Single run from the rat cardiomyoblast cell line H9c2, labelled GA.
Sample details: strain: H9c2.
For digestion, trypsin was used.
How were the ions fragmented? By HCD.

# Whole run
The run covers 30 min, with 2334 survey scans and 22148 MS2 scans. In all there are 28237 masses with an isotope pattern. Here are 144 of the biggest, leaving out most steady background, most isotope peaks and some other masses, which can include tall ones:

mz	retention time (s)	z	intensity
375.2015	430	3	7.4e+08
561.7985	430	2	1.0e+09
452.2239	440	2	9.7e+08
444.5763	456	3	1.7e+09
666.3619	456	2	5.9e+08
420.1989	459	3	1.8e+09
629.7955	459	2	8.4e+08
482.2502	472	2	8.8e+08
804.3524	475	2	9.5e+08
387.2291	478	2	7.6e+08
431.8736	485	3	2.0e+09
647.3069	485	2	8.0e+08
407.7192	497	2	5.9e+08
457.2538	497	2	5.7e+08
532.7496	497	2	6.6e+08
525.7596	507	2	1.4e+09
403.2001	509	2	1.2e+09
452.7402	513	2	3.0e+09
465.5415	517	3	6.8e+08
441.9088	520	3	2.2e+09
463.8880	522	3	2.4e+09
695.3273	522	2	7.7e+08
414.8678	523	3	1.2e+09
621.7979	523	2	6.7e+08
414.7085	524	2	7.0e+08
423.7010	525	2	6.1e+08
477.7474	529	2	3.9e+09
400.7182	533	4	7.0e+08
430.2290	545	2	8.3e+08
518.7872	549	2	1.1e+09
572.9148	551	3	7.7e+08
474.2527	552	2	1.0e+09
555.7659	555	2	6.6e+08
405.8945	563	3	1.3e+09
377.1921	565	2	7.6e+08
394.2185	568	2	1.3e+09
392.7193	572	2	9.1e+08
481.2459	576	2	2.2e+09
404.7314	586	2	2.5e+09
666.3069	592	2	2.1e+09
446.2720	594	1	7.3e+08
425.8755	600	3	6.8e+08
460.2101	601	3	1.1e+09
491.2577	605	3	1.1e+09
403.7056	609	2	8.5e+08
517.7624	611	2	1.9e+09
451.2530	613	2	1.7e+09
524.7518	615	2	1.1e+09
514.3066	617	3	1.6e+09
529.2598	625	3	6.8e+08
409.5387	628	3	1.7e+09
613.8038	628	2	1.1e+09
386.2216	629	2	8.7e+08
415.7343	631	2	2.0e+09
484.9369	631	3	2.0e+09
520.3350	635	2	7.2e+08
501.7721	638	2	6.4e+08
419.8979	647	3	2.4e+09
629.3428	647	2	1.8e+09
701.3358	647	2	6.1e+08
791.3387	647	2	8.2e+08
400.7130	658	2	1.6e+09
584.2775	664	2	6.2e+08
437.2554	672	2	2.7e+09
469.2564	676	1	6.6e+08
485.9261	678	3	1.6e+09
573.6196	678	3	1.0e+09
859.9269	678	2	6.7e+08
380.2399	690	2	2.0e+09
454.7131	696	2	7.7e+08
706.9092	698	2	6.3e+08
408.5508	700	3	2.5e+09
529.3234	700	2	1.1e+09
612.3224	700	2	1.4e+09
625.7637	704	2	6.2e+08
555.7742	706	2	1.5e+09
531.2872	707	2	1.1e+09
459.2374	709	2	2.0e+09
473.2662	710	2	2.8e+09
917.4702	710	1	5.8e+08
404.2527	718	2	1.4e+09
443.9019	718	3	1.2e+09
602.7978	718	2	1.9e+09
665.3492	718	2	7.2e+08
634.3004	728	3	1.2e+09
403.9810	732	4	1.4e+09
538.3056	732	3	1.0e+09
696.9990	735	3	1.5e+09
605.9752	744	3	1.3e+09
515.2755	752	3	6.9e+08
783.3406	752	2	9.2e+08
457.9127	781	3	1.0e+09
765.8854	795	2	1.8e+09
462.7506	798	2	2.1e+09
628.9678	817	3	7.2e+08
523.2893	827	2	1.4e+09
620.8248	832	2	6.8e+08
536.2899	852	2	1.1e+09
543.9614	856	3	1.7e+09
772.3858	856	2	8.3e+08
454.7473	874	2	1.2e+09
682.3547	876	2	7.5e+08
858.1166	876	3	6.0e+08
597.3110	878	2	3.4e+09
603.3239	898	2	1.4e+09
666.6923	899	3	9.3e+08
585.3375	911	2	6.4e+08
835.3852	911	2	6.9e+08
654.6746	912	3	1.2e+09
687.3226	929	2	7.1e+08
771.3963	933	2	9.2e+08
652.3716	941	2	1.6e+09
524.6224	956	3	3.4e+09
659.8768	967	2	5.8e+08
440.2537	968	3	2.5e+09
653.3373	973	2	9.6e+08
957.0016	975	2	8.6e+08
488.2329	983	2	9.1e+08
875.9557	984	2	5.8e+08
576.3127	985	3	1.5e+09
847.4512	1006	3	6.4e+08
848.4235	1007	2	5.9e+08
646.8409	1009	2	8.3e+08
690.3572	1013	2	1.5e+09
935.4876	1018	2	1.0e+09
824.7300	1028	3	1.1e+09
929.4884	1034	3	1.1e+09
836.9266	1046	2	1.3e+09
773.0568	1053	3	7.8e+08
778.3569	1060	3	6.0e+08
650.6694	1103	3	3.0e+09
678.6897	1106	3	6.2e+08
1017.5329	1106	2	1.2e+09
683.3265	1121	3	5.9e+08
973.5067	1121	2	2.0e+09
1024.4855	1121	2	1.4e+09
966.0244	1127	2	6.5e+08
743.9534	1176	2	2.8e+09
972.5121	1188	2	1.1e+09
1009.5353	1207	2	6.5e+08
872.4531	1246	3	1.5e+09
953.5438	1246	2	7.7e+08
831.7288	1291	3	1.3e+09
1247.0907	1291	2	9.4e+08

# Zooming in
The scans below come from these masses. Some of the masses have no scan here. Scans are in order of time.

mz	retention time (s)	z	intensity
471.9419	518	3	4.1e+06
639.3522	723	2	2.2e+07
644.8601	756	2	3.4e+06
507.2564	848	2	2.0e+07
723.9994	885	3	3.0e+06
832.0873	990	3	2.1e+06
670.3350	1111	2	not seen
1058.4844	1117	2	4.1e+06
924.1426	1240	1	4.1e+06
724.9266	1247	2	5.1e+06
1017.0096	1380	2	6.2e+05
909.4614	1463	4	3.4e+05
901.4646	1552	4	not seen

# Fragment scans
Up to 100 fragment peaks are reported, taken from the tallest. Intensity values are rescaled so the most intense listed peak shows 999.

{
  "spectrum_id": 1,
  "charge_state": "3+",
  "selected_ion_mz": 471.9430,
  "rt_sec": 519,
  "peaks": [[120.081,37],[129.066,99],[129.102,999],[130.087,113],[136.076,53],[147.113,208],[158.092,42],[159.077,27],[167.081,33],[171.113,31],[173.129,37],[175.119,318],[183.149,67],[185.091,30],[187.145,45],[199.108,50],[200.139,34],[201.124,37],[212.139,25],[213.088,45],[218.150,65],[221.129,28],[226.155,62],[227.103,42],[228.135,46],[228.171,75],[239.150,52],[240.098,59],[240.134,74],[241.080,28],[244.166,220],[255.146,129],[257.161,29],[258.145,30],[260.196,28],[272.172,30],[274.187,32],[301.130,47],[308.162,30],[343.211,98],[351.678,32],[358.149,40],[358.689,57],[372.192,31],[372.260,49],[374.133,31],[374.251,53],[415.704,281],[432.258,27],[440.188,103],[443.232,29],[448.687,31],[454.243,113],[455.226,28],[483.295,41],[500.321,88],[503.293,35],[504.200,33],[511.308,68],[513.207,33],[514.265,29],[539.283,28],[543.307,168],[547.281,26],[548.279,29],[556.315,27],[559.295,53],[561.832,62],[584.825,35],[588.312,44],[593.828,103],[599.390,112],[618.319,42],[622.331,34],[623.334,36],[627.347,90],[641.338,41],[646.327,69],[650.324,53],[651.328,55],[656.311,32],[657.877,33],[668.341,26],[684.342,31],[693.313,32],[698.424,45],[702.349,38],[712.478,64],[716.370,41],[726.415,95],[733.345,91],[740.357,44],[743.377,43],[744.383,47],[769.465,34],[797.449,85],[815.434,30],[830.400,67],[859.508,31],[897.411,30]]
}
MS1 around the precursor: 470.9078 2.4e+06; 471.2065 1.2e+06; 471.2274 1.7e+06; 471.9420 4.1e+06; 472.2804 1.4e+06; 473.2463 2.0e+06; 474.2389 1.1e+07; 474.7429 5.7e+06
Leading candidate: VKTPEM(+15.99)IVQKPK
Assignment confidence: near certain, 99%
Other possibilities: -
Ion assignments:
- 147.113: y1 +K
- 244.166: y2 +P
- 372.260: y3 +K
- 500.321: y4 +Q
- 599.390: y5 +V
- 712.478: y6 +I
- 859.508: y7 +M(+15.99)
- 543.307: y9^2+ +PE
- 593.828: y10^2+ +T
- 657.877: y11^2+ +K
- 228.171: b2 +VK
- 702.349: b6
- 351.678: b6^2+
- 815.434: b7 +I
- 129.102: y1-H2O
- 130.087: y1-NH3
- 226.155: y2-H2O
- 483.295: y4-NH3
- 511.308: y9-CH4SO^2+
- 561.832: y10-CH4SO^2+
- 584.825: y10-H2O^2+
- 684.342: b6-H2O

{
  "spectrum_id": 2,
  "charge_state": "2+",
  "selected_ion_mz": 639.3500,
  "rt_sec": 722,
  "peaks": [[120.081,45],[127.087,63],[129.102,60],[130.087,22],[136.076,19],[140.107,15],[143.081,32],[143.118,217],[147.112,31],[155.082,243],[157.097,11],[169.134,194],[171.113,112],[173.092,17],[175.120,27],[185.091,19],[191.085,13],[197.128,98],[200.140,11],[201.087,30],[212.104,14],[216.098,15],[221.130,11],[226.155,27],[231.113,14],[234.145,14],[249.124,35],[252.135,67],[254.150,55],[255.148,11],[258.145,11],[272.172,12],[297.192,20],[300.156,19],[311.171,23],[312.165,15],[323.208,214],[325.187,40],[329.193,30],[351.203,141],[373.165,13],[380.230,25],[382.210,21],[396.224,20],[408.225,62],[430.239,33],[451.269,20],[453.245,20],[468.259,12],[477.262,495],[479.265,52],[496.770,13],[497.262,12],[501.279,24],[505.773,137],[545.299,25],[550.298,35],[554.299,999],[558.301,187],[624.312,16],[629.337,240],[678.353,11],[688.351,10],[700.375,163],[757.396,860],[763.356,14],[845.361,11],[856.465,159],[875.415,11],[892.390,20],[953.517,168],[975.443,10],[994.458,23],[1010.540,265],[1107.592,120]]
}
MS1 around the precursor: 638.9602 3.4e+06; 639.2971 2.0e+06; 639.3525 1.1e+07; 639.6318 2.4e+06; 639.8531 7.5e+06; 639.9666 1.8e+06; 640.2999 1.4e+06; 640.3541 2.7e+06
Leading candidate: GIPGPVGAAGATGPR
Assignment confidence: near certain, 99%
Other possibilities: -
Ion assignments:
- 175.120: y1 +R
- 272.172: y2 +P
- 329.193: y3 +G
- 430.239: y4 +T
- 501.279: y5 +A
- 558.301: y6 +G
- 629.337: y7 +A
- 700.375: y8 +A
- 757.396: y9 +G
- 856.465: y10 +V
- 953.517: y11 +P
- 477.262: y11^2+
- 1010.540: y12 +G
- 505.773: y12^2+
- 1107.592: y13 +P
- 554.299: y13^2+
- 171.113: b2 +GI
- 325.187: b4 +PG
- 255.148: y2-NH3
- 312.165: y3-NH3
- 468.259: y11-H2O^2+
- 496.770: y12-H2O^2+
- 497.262: y12-NH3^2+
- 545.299: y13-H2O^2+
- 143.118: a2
- 297.192: a4
- 127.087: internal PG-CO
- 129.102: internal VG-CO
- 143.081: internal AA
- 155.082: internal PG
- 157.097: internal VG
- 169.134: internal PV-CO
- 173.092: internal AT
- 197.128: internal PV
- 252.135: internal PGP
- 254.150: internal GPV
- 311.171: internal GPVG
- 351.203: internal PGPV
- 396.224: internal PVGAA
- 408.225: internal PGPVG
- 453.245: internal PVGAAG
- 479.265: internal PGPVGA

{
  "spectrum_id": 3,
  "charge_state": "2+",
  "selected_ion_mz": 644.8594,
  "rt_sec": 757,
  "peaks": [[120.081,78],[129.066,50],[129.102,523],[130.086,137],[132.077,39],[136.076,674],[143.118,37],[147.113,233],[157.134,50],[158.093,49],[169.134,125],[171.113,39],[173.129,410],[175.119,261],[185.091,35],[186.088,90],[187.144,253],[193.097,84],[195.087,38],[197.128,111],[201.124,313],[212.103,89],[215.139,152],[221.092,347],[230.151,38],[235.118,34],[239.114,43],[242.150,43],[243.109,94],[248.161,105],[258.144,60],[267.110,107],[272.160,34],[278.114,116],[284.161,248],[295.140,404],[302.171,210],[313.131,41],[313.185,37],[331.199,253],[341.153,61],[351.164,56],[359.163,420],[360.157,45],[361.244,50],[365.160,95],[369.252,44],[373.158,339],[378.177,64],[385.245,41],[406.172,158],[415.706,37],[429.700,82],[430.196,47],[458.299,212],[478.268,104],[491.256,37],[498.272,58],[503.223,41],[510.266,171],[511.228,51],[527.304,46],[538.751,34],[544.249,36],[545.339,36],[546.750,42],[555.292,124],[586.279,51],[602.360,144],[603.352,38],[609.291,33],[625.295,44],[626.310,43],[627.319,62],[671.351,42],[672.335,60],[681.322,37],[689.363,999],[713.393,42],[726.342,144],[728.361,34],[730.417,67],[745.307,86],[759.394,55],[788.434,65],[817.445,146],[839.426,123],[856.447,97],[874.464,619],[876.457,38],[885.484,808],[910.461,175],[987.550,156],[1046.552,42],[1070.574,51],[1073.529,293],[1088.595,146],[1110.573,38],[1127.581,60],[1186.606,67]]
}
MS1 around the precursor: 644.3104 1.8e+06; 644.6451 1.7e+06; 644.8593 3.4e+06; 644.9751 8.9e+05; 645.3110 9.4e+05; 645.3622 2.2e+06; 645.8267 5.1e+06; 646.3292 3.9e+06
Leading candidate: SLTLGSQGSPITK
Assignment confidence: near certain, 99%
Other possibilities: -
Ion assignments:
- 147.113: y1 +K
- 248.161: y2 +T
- 361.244: y3 +I
- 458.299: y4 +P
- 730.417: y7 +QGS
- 817.445: y8 +S
- 874.464: y9 +G
- 987.550: y10 +L
- 1088.595: y11 +T
- 201.124: b2 +SL
- 302.171: b3 +T
- 129.102: y1-H2O
- 130.086: y1-NH3
- 230.151: y2-H2O
- 856.447: y9-H2O
- 284.161: b3-H2O
- 910.461: b10-H2O
- 173.129: a2
- 258.144: internal LGS
- 272.160: internal TLG
- 385.245: internal LTLG
Apparently also in the isolation window: YGGQPVPNFPSK, charge 2, m/z 645.83; its peaks: b2 221.092, b3 278.114, y3 331.199, b4 406.172, y4 478.268, b5 503.223, y6 689.363, y7 788.434, y8 885.484, y11 1127.581

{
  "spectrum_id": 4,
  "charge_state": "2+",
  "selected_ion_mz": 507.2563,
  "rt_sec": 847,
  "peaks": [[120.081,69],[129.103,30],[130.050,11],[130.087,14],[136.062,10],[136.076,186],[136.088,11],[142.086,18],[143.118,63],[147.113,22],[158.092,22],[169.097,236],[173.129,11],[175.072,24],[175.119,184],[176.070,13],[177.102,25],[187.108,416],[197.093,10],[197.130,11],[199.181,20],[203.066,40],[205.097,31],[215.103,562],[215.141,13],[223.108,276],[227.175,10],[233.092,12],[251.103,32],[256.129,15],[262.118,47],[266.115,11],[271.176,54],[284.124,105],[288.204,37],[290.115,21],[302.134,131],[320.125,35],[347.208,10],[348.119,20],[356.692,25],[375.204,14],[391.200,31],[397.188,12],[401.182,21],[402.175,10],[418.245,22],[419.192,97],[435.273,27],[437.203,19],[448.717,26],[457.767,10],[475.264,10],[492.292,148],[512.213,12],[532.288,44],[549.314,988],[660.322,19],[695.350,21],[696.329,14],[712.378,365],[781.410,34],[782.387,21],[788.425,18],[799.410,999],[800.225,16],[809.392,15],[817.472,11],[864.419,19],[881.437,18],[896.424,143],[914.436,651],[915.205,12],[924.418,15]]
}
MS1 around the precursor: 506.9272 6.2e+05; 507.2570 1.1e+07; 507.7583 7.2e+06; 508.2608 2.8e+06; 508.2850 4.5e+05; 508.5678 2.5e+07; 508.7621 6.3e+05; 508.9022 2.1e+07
Leading candidate: VDSYGGFLR
Assignment confidence: near certain, 99%
Other possibilities: -
Ion assignments:
- 175.119: y1 +R
- 288.204: y2 +L
- 435.273: y3 +F
- 492.292: y4 +G
- 549.314: y5 +G
- 712.378: y6 +Y
- 356.692: y6^2+
- 799.410: y7 +S
- 914.436: y8 +D
- 215.103: b2 +VD
- 302.134: b3 +S
- 158.092: y1-NH3
- 271.176: y2-NH3
- 418.245: y3-NH3
- 475.264: y4-NH3
- 532.288: y5-NH3
- 695.350: y6-NH3
- 782.387: y7-NH3
- 391.200: y7-H2O^2+
- 896.424: y8-H2O
- 448.717: y8-H2O^2+
- 197.093: b2-H2O
- 284.124: b3-H2O
- 187.108: a2
- 175.072: internal DS-CO
- 177.102: internal GF-CO
- 203.066: internal DS
- 205.097: internal GF
- 223.108: internal SY-CO
- 233.092: internal SY-H2O
- 251.103: internal SY
- 262.118: internal GGF
- 375.204: internal GGFL
- 120.081: Imm-F
- 136.076: Imm-Y

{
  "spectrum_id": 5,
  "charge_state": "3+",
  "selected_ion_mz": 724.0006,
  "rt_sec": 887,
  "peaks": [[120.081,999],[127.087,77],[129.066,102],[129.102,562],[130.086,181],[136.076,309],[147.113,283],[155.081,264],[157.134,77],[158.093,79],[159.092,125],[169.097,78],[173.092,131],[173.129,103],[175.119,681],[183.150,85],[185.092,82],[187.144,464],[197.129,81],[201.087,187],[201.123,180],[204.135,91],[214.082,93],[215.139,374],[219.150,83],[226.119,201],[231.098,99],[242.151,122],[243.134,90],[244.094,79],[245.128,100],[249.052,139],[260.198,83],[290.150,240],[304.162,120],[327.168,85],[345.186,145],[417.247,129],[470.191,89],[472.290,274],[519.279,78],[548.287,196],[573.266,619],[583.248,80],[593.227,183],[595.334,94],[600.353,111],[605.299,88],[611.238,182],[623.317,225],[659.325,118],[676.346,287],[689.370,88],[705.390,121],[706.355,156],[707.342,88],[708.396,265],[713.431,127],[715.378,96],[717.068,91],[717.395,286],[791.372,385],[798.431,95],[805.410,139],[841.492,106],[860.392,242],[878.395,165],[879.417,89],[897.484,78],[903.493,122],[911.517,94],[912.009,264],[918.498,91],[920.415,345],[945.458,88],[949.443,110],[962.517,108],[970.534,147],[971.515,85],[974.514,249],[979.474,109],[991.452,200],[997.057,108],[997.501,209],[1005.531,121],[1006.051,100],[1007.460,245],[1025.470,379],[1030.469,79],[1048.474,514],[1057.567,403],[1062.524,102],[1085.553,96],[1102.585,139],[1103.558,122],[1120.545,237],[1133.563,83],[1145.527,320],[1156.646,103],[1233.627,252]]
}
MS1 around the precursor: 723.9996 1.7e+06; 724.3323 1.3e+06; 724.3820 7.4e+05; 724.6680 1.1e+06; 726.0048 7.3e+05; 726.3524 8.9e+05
Leading candidate: EESQHPLGFPGAEDQMLER
Assignment confidence: near certain, 99%
Other possibilities: -
Ion assignments:
- 175.119: y1 +R
- 304.162: y2 +E
- 417.247: y3 +L
- 548.287: y4 +M
- 676.346: y5 +Q
- 791.372: y6 +D
- 920.415: y7 +E
- 991.452: y8 +A
- 1048.474: y9 +G
- 1145.527: y10 +P
- 573.266: y10^2+
- 611.238: b5
- 878.395: b8 +PLG
- 1025.470: b9 +F
- 158.093: y1-NH3
- 659.325: y5-NH3
- 1030.469: y9-H2O
- 593.227: b5-H2O
- 860.392: b8-H2O
- 1007.460: b9-H2O
- 231.098: a2
- 583.248: a5
- 226.119: internal PGA
- 470.191: internal PGAED
- 120.081: Imm-F

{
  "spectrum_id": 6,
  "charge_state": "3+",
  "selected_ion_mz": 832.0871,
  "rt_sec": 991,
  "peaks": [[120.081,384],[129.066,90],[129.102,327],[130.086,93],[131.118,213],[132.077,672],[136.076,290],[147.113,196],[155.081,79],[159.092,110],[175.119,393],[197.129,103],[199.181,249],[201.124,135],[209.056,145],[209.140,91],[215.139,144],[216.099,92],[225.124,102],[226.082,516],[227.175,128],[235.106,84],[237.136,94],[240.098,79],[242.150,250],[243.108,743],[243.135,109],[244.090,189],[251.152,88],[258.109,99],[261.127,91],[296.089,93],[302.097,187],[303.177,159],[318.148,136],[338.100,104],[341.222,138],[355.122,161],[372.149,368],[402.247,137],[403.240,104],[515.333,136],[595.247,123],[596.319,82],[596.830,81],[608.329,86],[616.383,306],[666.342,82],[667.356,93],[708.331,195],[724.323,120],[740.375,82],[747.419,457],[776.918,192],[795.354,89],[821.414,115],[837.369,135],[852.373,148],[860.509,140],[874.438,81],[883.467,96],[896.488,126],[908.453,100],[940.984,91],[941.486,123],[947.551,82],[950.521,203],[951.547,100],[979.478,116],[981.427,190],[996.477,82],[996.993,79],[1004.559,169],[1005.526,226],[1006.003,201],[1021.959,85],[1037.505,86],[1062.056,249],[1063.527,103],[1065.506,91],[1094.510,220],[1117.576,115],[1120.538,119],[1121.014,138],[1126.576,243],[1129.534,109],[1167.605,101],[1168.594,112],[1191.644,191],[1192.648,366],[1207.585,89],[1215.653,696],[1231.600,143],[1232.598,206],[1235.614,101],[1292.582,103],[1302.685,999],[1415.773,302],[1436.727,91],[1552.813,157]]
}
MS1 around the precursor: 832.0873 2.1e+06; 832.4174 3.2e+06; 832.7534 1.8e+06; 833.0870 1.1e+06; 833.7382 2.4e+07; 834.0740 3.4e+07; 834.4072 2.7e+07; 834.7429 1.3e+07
Leading candidate: NQELEDNVHISPNGSIMTIVGAR
Assignment confidence: near certain, 99%
Other possibilities: -
Ion assignments:
- 175.119: y1 +R
- 303.177: y3 +GA
- 402.247: y4 +V
- 515.333: y5 +I
- 616.383: y6 +T
- 747.419: y7 +M
- 860.509: y8 +I
- 947.551: y9 +S
- 1004.559: y10 +G
- 1215.653: y12 +PN
- 608.329: y12^2+
- 1302.685: y13 +S
- 1415.773: y14 +I
- 1552.813: y15 +H
- 776.918: y15^2+
- 883.467: y17^2+ +NV
- 940.984: y18^2+ +D
- 1005.526: y19^2+ +E
- 1062.056: y20^2+ +L
- 1126.576: y21^2+ +E
- 243.108: b2 +NQ
- 372.149: b3 +E
- 996.993: y19-NH3^2+
- 1117.576: y21-H2O^2+
- 226.082: b2-NH3
- 355.122: b3-NH3
- 129.066: internal GA
- 197.129: internal TI-H2O
- 201.124: internal IS
- 209.140: internal VH-CO
- 215.139: internal TI
- 225.124: internal EL-H2O
- 237.136: internal VH
- 240.098: internal QE-H2O
- 243.135: internal EL
- 251.152: internal HI
- 258.109: internal QE
- 341.222: internal IVGA
- 941.486: y18^2+ iso1

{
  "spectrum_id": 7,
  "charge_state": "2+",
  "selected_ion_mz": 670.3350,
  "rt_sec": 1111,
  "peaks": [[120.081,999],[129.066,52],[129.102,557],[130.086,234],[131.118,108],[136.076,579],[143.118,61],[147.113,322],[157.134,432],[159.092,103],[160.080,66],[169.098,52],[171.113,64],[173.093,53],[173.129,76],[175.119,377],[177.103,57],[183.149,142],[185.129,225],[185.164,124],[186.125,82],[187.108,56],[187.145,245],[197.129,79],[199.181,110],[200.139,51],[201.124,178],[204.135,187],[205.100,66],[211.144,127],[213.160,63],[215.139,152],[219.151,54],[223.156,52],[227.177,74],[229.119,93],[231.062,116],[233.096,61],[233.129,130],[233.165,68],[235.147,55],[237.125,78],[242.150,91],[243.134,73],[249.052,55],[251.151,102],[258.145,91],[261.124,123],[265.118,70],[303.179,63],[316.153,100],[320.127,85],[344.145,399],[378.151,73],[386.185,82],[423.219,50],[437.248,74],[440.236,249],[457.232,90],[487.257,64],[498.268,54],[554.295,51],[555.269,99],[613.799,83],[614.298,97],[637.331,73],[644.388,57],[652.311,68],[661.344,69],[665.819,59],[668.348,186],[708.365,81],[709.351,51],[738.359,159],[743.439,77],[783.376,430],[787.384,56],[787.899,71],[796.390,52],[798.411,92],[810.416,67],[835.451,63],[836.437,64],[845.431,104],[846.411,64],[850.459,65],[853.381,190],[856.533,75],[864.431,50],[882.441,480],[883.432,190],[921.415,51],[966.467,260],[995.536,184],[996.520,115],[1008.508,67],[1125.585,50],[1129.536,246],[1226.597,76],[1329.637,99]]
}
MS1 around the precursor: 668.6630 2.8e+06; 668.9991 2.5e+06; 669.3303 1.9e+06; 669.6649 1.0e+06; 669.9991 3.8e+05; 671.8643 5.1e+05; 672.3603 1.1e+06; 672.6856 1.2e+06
Leading candidate: LPYLDWDYVR
Assignment confidence: near certain, 99%
Other possibilities: -
Ion assignments:
- 175.119: y1 +R
- 437.248: y3 +YV
- 738.359: y5 +WD
- 853.381: y6 +D
- 966.467: y7 +L
- 1129.536: y8 +Y
- 1226.597: y9 +P
- 613.799: y9^2+
- 211.144: b2 +LP
- 183.149: a2
- 661.344: p-H2O^2+
- 136.076: Imm-Y
- 159.092: Imm-W
- 614.298: y9^2+ iso1

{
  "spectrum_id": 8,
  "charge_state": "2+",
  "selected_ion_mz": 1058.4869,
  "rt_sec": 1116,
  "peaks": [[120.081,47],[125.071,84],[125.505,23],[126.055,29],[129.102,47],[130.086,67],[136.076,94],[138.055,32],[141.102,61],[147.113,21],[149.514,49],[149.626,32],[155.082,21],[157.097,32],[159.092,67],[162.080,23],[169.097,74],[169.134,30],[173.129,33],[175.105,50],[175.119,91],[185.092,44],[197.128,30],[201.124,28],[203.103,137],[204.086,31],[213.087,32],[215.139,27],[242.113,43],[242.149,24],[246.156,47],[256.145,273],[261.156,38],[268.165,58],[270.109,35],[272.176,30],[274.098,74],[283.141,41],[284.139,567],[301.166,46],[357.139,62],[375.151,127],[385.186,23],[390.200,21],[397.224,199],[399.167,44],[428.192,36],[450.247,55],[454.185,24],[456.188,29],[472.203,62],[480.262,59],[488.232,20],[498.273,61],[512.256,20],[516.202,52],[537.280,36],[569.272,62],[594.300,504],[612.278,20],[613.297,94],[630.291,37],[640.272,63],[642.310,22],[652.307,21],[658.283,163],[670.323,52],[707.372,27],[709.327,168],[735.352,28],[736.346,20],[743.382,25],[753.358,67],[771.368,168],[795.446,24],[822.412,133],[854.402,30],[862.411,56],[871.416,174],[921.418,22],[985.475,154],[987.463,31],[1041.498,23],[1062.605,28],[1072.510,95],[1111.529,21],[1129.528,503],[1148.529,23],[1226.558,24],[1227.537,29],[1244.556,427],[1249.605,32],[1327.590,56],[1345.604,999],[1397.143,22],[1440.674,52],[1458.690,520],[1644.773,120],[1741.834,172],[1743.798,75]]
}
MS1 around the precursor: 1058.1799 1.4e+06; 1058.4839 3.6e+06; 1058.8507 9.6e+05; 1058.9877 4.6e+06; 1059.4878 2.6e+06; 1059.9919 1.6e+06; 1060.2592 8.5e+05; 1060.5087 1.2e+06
Leading candidate: TTGDPWLTDGSYLDGSGFAR
Assignment confidence: near certain, 99%
Other possibilities: -
Ion assignments:
- 175.119: y1 +R
- 246.156: y2 +A
- 450.247: y4 +GF
- 537.280: y5 +S
- 594.300: y6 +G
- 709.327: y7 +D
- 822.412: y8 +L
- 985.475: y9 +Y
- 1072.510: y10 +S
- 1129.528: y11 +G
- 1244.556: y12 +D
- 1345.604: y13 +T
- 1458.690: y14 +L
- 1644.773: y15 +W
- 1741.834: y16 +P
- 871.416: y16^2+
- 203.103: b2 +TT
- 375.151: b4 +GD
- 472.203: b5 +P
- 658.283: b6 +W
- 771.368: b7 +L
- 1227.537: y12-NH3
- 1327.590: y13-H2O
- 1440.674: y14-H2O
- 862.411: y16-H2O^2+
- 185.092: b2-H2O
- 242.113: b3-H2O
- 357.139: b4-H2O
- 640.272: b6-H2O
- 753.358: b7-H2O
- 854.402: b8-H2O
- 175.105: a2
- 630.291: a6
- 197.128: internal LT-H2O
- 213.087: internal DP
- 215.139: internal LT
- 256.145: internal PW-CO
- 270.109: internal GDP
- 284.139: internal PW
- 397.224: internal PWL
- 399.167: internal DPW
- 456.188: internal GDPW
- 498.273: internal PWLT
- 613.297: internal PWLTD
- 670.323: internal PWLTDG
- 120.081: Imm-F
- 136.076: Imm-Y
- 159.092: Imm-W

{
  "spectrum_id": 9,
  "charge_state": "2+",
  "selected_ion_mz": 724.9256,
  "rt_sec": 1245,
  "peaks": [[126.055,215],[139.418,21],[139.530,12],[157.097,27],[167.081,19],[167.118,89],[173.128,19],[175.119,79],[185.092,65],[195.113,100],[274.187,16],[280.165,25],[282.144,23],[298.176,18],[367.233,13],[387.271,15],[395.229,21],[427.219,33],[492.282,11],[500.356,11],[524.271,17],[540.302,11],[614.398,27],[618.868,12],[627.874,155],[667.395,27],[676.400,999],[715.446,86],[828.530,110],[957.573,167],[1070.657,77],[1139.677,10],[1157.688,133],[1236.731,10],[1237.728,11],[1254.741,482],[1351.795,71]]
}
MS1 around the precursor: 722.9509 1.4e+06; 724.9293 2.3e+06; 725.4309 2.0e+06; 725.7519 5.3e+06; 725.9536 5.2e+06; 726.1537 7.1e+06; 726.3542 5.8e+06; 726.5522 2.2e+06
Leading candidate: PPPSIELTNLLVR
Assignment confidence: near certain, 99%
Other possibilities: -
Ion assignments:
- 175.119: y1 +R
- 274.187: y2 +V
- 387.271: y3 +L
- 500.356: y4 +L
- 614.398: y5 +N
- 715.446: y6 +T
- 828.530: y7 +L
- 957.573: y8 +E
- 1070.657: y9 +I
- 1157.688: y10 +S
- 1254.741: y11 +P
- 627.874: y11^2+
- 1351.795: y12 +P
- 676.400: y12^2+
- 195.113: b2 +PP
- 492.282: b5 +PSI
- 1139.677: y10-H2O
- 1236.731: y11-H2O
- 618.868: y11-H2O^2+
- 667.395: y12-H2O^2+
- 167.118: a2
- 157.097: internal PS-CO
- 167.081: internal PS-H2O
- 185.092: internal PS
- 280.165: internal PSI-H2O
- 282.144: internal PPS
- 298.176: internal PSI
- 395.229: internal PPSI
- 427.219: internal PSIE
- 524.271: internal PPSIE
- 540.302: internal PSIEL
- 1237.728: y11-H2O iso1

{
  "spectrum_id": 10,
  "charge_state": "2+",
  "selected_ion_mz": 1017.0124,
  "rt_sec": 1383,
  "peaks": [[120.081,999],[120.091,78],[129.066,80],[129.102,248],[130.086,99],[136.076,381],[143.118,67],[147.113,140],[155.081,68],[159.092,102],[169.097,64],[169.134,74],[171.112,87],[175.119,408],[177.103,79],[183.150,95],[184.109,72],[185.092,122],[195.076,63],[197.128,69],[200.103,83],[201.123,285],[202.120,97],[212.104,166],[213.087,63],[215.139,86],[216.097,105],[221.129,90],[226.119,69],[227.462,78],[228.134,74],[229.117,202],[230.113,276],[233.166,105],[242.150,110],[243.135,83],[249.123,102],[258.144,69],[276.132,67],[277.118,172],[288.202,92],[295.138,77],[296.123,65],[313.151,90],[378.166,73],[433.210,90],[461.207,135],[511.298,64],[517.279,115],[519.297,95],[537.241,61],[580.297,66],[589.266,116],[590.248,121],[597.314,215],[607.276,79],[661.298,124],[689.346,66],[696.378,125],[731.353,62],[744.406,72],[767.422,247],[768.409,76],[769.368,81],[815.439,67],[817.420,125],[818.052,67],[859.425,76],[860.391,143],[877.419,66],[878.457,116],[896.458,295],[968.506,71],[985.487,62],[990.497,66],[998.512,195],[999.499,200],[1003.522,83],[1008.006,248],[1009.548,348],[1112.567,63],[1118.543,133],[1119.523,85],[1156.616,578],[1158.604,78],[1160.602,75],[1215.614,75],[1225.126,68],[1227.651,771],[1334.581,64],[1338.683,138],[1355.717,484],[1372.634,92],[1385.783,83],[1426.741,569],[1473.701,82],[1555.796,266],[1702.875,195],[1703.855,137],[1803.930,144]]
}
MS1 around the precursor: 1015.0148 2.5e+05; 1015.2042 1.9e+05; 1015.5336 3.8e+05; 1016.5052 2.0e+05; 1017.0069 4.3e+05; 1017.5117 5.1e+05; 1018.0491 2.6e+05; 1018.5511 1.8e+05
Leading candidate: QTTFEAQAFLEAVQFFR
Assignment confidence: near certain, 99%
Other possibilities: -
Ion assignments:
- 175.119: y1 +R
- 597.314: y4 +QFF
- 696.378: y5 +V
- 767.422: y6 +A
- 896.458: y7 +E
- 1009.548: y8 +L
- 1156.616: y9 +F
- 1227.651: y10 +A
- 1355.717: y11 +Q
- 1426.741: y12 +A
- 1555.796: y13 +E
- 1702.875: y14 +F
- 1803.930: y15 +T
- 230.113: b2 +QT
- 607.276: b5 +TFE
- 877.419: b8 +AQA
- 580.297: y4-NH3
- 878.457: y7-H2O
- 1338.683: y11-NH3
- 212.104: b2-H2O
- 213.087: b2-NH3
- 313.151: b3-H2O
- 461.207: b4-NH3
- 589.266: b5-H2O
- 590.248: b5-NH3
- 860.391: b8-NH3
- 202.120: a2
- 1008.006: p-H2O^2+
- 143.118: internal AV-CO
- 171.112: internal AV
- 200.103: internal AQ
- 215.139: internal LE-CO
- 221.129: internal TF-CO
- 228.134: internal VQ
- 243.135: internal LE
- 249.123: internal TF
- 277.118: internal FE
- 378.166: internal TFE
- 120.081: Imm-F

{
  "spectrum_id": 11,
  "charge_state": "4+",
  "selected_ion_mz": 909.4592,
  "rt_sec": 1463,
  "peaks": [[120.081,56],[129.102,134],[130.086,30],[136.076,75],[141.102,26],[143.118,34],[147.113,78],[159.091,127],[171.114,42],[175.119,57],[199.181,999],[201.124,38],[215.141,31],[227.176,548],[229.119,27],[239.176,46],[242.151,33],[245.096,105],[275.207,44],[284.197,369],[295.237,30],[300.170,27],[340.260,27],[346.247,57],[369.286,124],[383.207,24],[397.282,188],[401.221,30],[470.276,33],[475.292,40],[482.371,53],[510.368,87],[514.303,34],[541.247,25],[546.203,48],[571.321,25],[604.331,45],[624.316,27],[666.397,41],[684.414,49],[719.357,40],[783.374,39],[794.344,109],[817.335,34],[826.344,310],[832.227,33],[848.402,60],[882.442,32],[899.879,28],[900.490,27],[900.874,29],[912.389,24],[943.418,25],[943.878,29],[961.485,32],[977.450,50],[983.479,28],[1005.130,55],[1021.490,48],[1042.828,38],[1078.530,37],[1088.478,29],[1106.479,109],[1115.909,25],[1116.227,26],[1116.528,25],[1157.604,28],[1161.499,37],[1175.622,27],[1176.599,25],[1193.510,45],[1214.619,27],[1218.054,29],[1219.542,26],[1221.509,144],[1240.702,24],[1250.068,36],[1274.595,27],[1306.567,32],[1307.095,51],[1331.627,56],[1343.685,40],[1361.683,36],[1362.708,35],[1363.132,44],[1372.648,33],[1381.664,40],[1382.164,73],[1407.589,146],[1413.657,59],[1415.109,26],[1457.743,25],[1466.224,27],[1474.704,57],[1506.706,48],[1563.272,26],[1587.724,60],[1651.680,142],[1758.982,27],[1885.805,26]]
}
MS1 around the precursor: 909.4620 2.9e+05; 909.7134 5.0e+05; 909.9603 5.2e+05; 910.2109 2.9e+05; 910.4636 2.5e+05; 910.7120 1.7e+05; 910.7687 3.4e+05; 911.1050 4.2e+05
Leading candidate: LILGLIWTLILHYSISM(+15.99)PM(+15.99)WDEEEDEEAKK
Assignment confidence: near certain, 99%
Other possibilities: -
Ion assignments:
- 147.113: y1 +K
- 275.207: y2 +K
- 346.247: y3 +A
- 475.292: y4 +E
- 604.331: y5 +E
- 719.357: y6 +D
- 848.402: y7 +E
- 977.450: y8 +E
- 1106.479: y9 +E
- 1221.509: y10 +D
- 1407.589: y11 +W
- 1651.680: y13 +PM(+15.99)
- 826.344: y13^2+
- 899.879: y14^2+ +M(+15.99)
- 1193.510: y19^2+
- 1306.567: y21^2+ +IL
- 1363.132: y22^2+ +L
- 1413.657: y23^2+ +T
- 1506.706: y24^2+ +W
- 227.176: b2 +LI
- 340.260: b3 +L
- 397.282: b4 +G
- 510.368: b5 +L
- 129.102: y1-H2O
- 130.086: y1-NH3
- 1088.478: y9-H2O
- 794.344: y13-CH4SO^2+
- 817.335: y13-H2O^2+
- 1161.499: y19-CH4SO^2+
- 199.181: a2
- 369.286: a4
- 482.371: a5
- 143.118: internal LG-CO
- 171.114: internal LG
- 201.124: internal SI
- 215.141: internal TL
- 245.096: internal M(+15.99)P
- 284.197: internal ILG
- 300.170: internal IW
- 383.207: internal IWT-H2O
- 401.221: internal IWT
- 470.276: internal GLIW
- 514.303: internal LIWT
- 546.203: internal PM(+15.99)WD
- 136.076: Imm-Y
- 159.091: Imm-W

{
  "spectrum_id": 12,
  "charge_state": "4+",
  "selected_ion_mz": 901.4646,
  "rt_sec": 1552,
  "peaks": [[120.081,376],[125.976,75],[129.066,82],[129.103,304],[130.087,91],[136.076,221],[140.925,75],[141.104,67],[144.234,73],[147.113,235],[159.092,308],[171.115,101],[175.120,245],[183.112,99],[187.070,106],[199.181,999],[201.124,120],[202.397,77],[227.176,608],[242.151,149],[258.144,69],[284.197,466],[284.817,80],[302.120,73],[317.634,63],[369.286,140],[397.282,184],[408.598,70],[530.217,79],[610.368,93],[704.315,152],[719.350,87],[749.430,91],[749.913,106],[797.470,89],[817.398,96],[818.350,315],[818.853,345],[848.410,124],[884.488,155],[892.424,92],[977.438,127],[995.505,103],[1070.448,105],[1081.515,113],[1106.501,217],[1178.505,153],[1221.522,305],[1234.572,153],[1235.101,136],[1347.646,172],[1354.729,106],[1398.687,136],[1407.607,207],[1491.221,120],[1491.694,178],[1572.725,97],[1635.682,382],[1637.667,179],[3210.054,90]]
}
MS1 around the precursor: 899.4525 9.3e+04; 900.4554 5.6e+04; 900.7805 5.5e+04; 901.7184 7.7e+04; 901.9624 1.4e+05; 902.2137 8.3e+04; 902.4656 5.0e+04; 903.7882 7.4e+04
Against scan 11, the neutral mass is about 31.98 Da lighter. Shared peaks include that scan's b4, y1, y6, y7, y8, y9, y10 and y11.
Leading candidate: LILGLIWTLILHYSISMPMWDEEEDEEAKK
Assignment confidence: very likely, 90%
Other possibilities: -
Ion assignments:
- 147.113: y1 +K
- 719.350: y6
- 848.410: y7 +E
- 977.438: y8 +E
- 1106.501: y9 +E
- 1221.522: y10 +D
- 1407.607: y11 +W
- 1635.682: y13 +PM
- 818.350: y13^2+
- 227.176: b2 +LI
- 397.282: b4 +LG
- 129.103: y1-H2O
- 130.087: y1-NH3
- 1491.221: b25-H2O^2+
- 199.181: a2
- 369.286: a4
- 171.115: internal LG
- 183.112: internal SI-H2O
- 201.124: internal SI
- 284.197: internal ILG
- 136.076: Imm-Y
- 159.092: Imm-W
- 818.853: y13^2+ iso1

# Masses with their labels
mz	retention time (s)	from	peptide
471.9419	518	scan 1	VKTPEM(+15.99)IVQKPK
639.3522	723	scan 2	GIPGPVGAAGATGPR
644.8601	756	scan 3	SLTLGSQGSPITK
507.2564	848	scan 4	VDSYGGFLR
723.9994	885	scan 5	EESQHPLGFPGAEDQMLER
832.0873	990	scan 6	NQELEDNVHISPNGSIMTIVGAR
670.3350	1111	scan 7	LPYLDWDYVR
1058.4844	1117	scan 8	TTGDPWLTDGSYLDGSGFAR
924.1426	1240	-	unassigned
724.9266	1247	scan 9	PPPSIELTNLLVR
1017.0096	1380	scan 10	QTTFEAQAFLEAVQFFR
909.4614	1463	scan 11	LILGLIWTLILHYSISM(+15.99)PM(+15.99)WDEEEDEEAKK
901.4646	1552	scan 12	LILGLIWTLILHYSISMPMWDEEEDEEAKK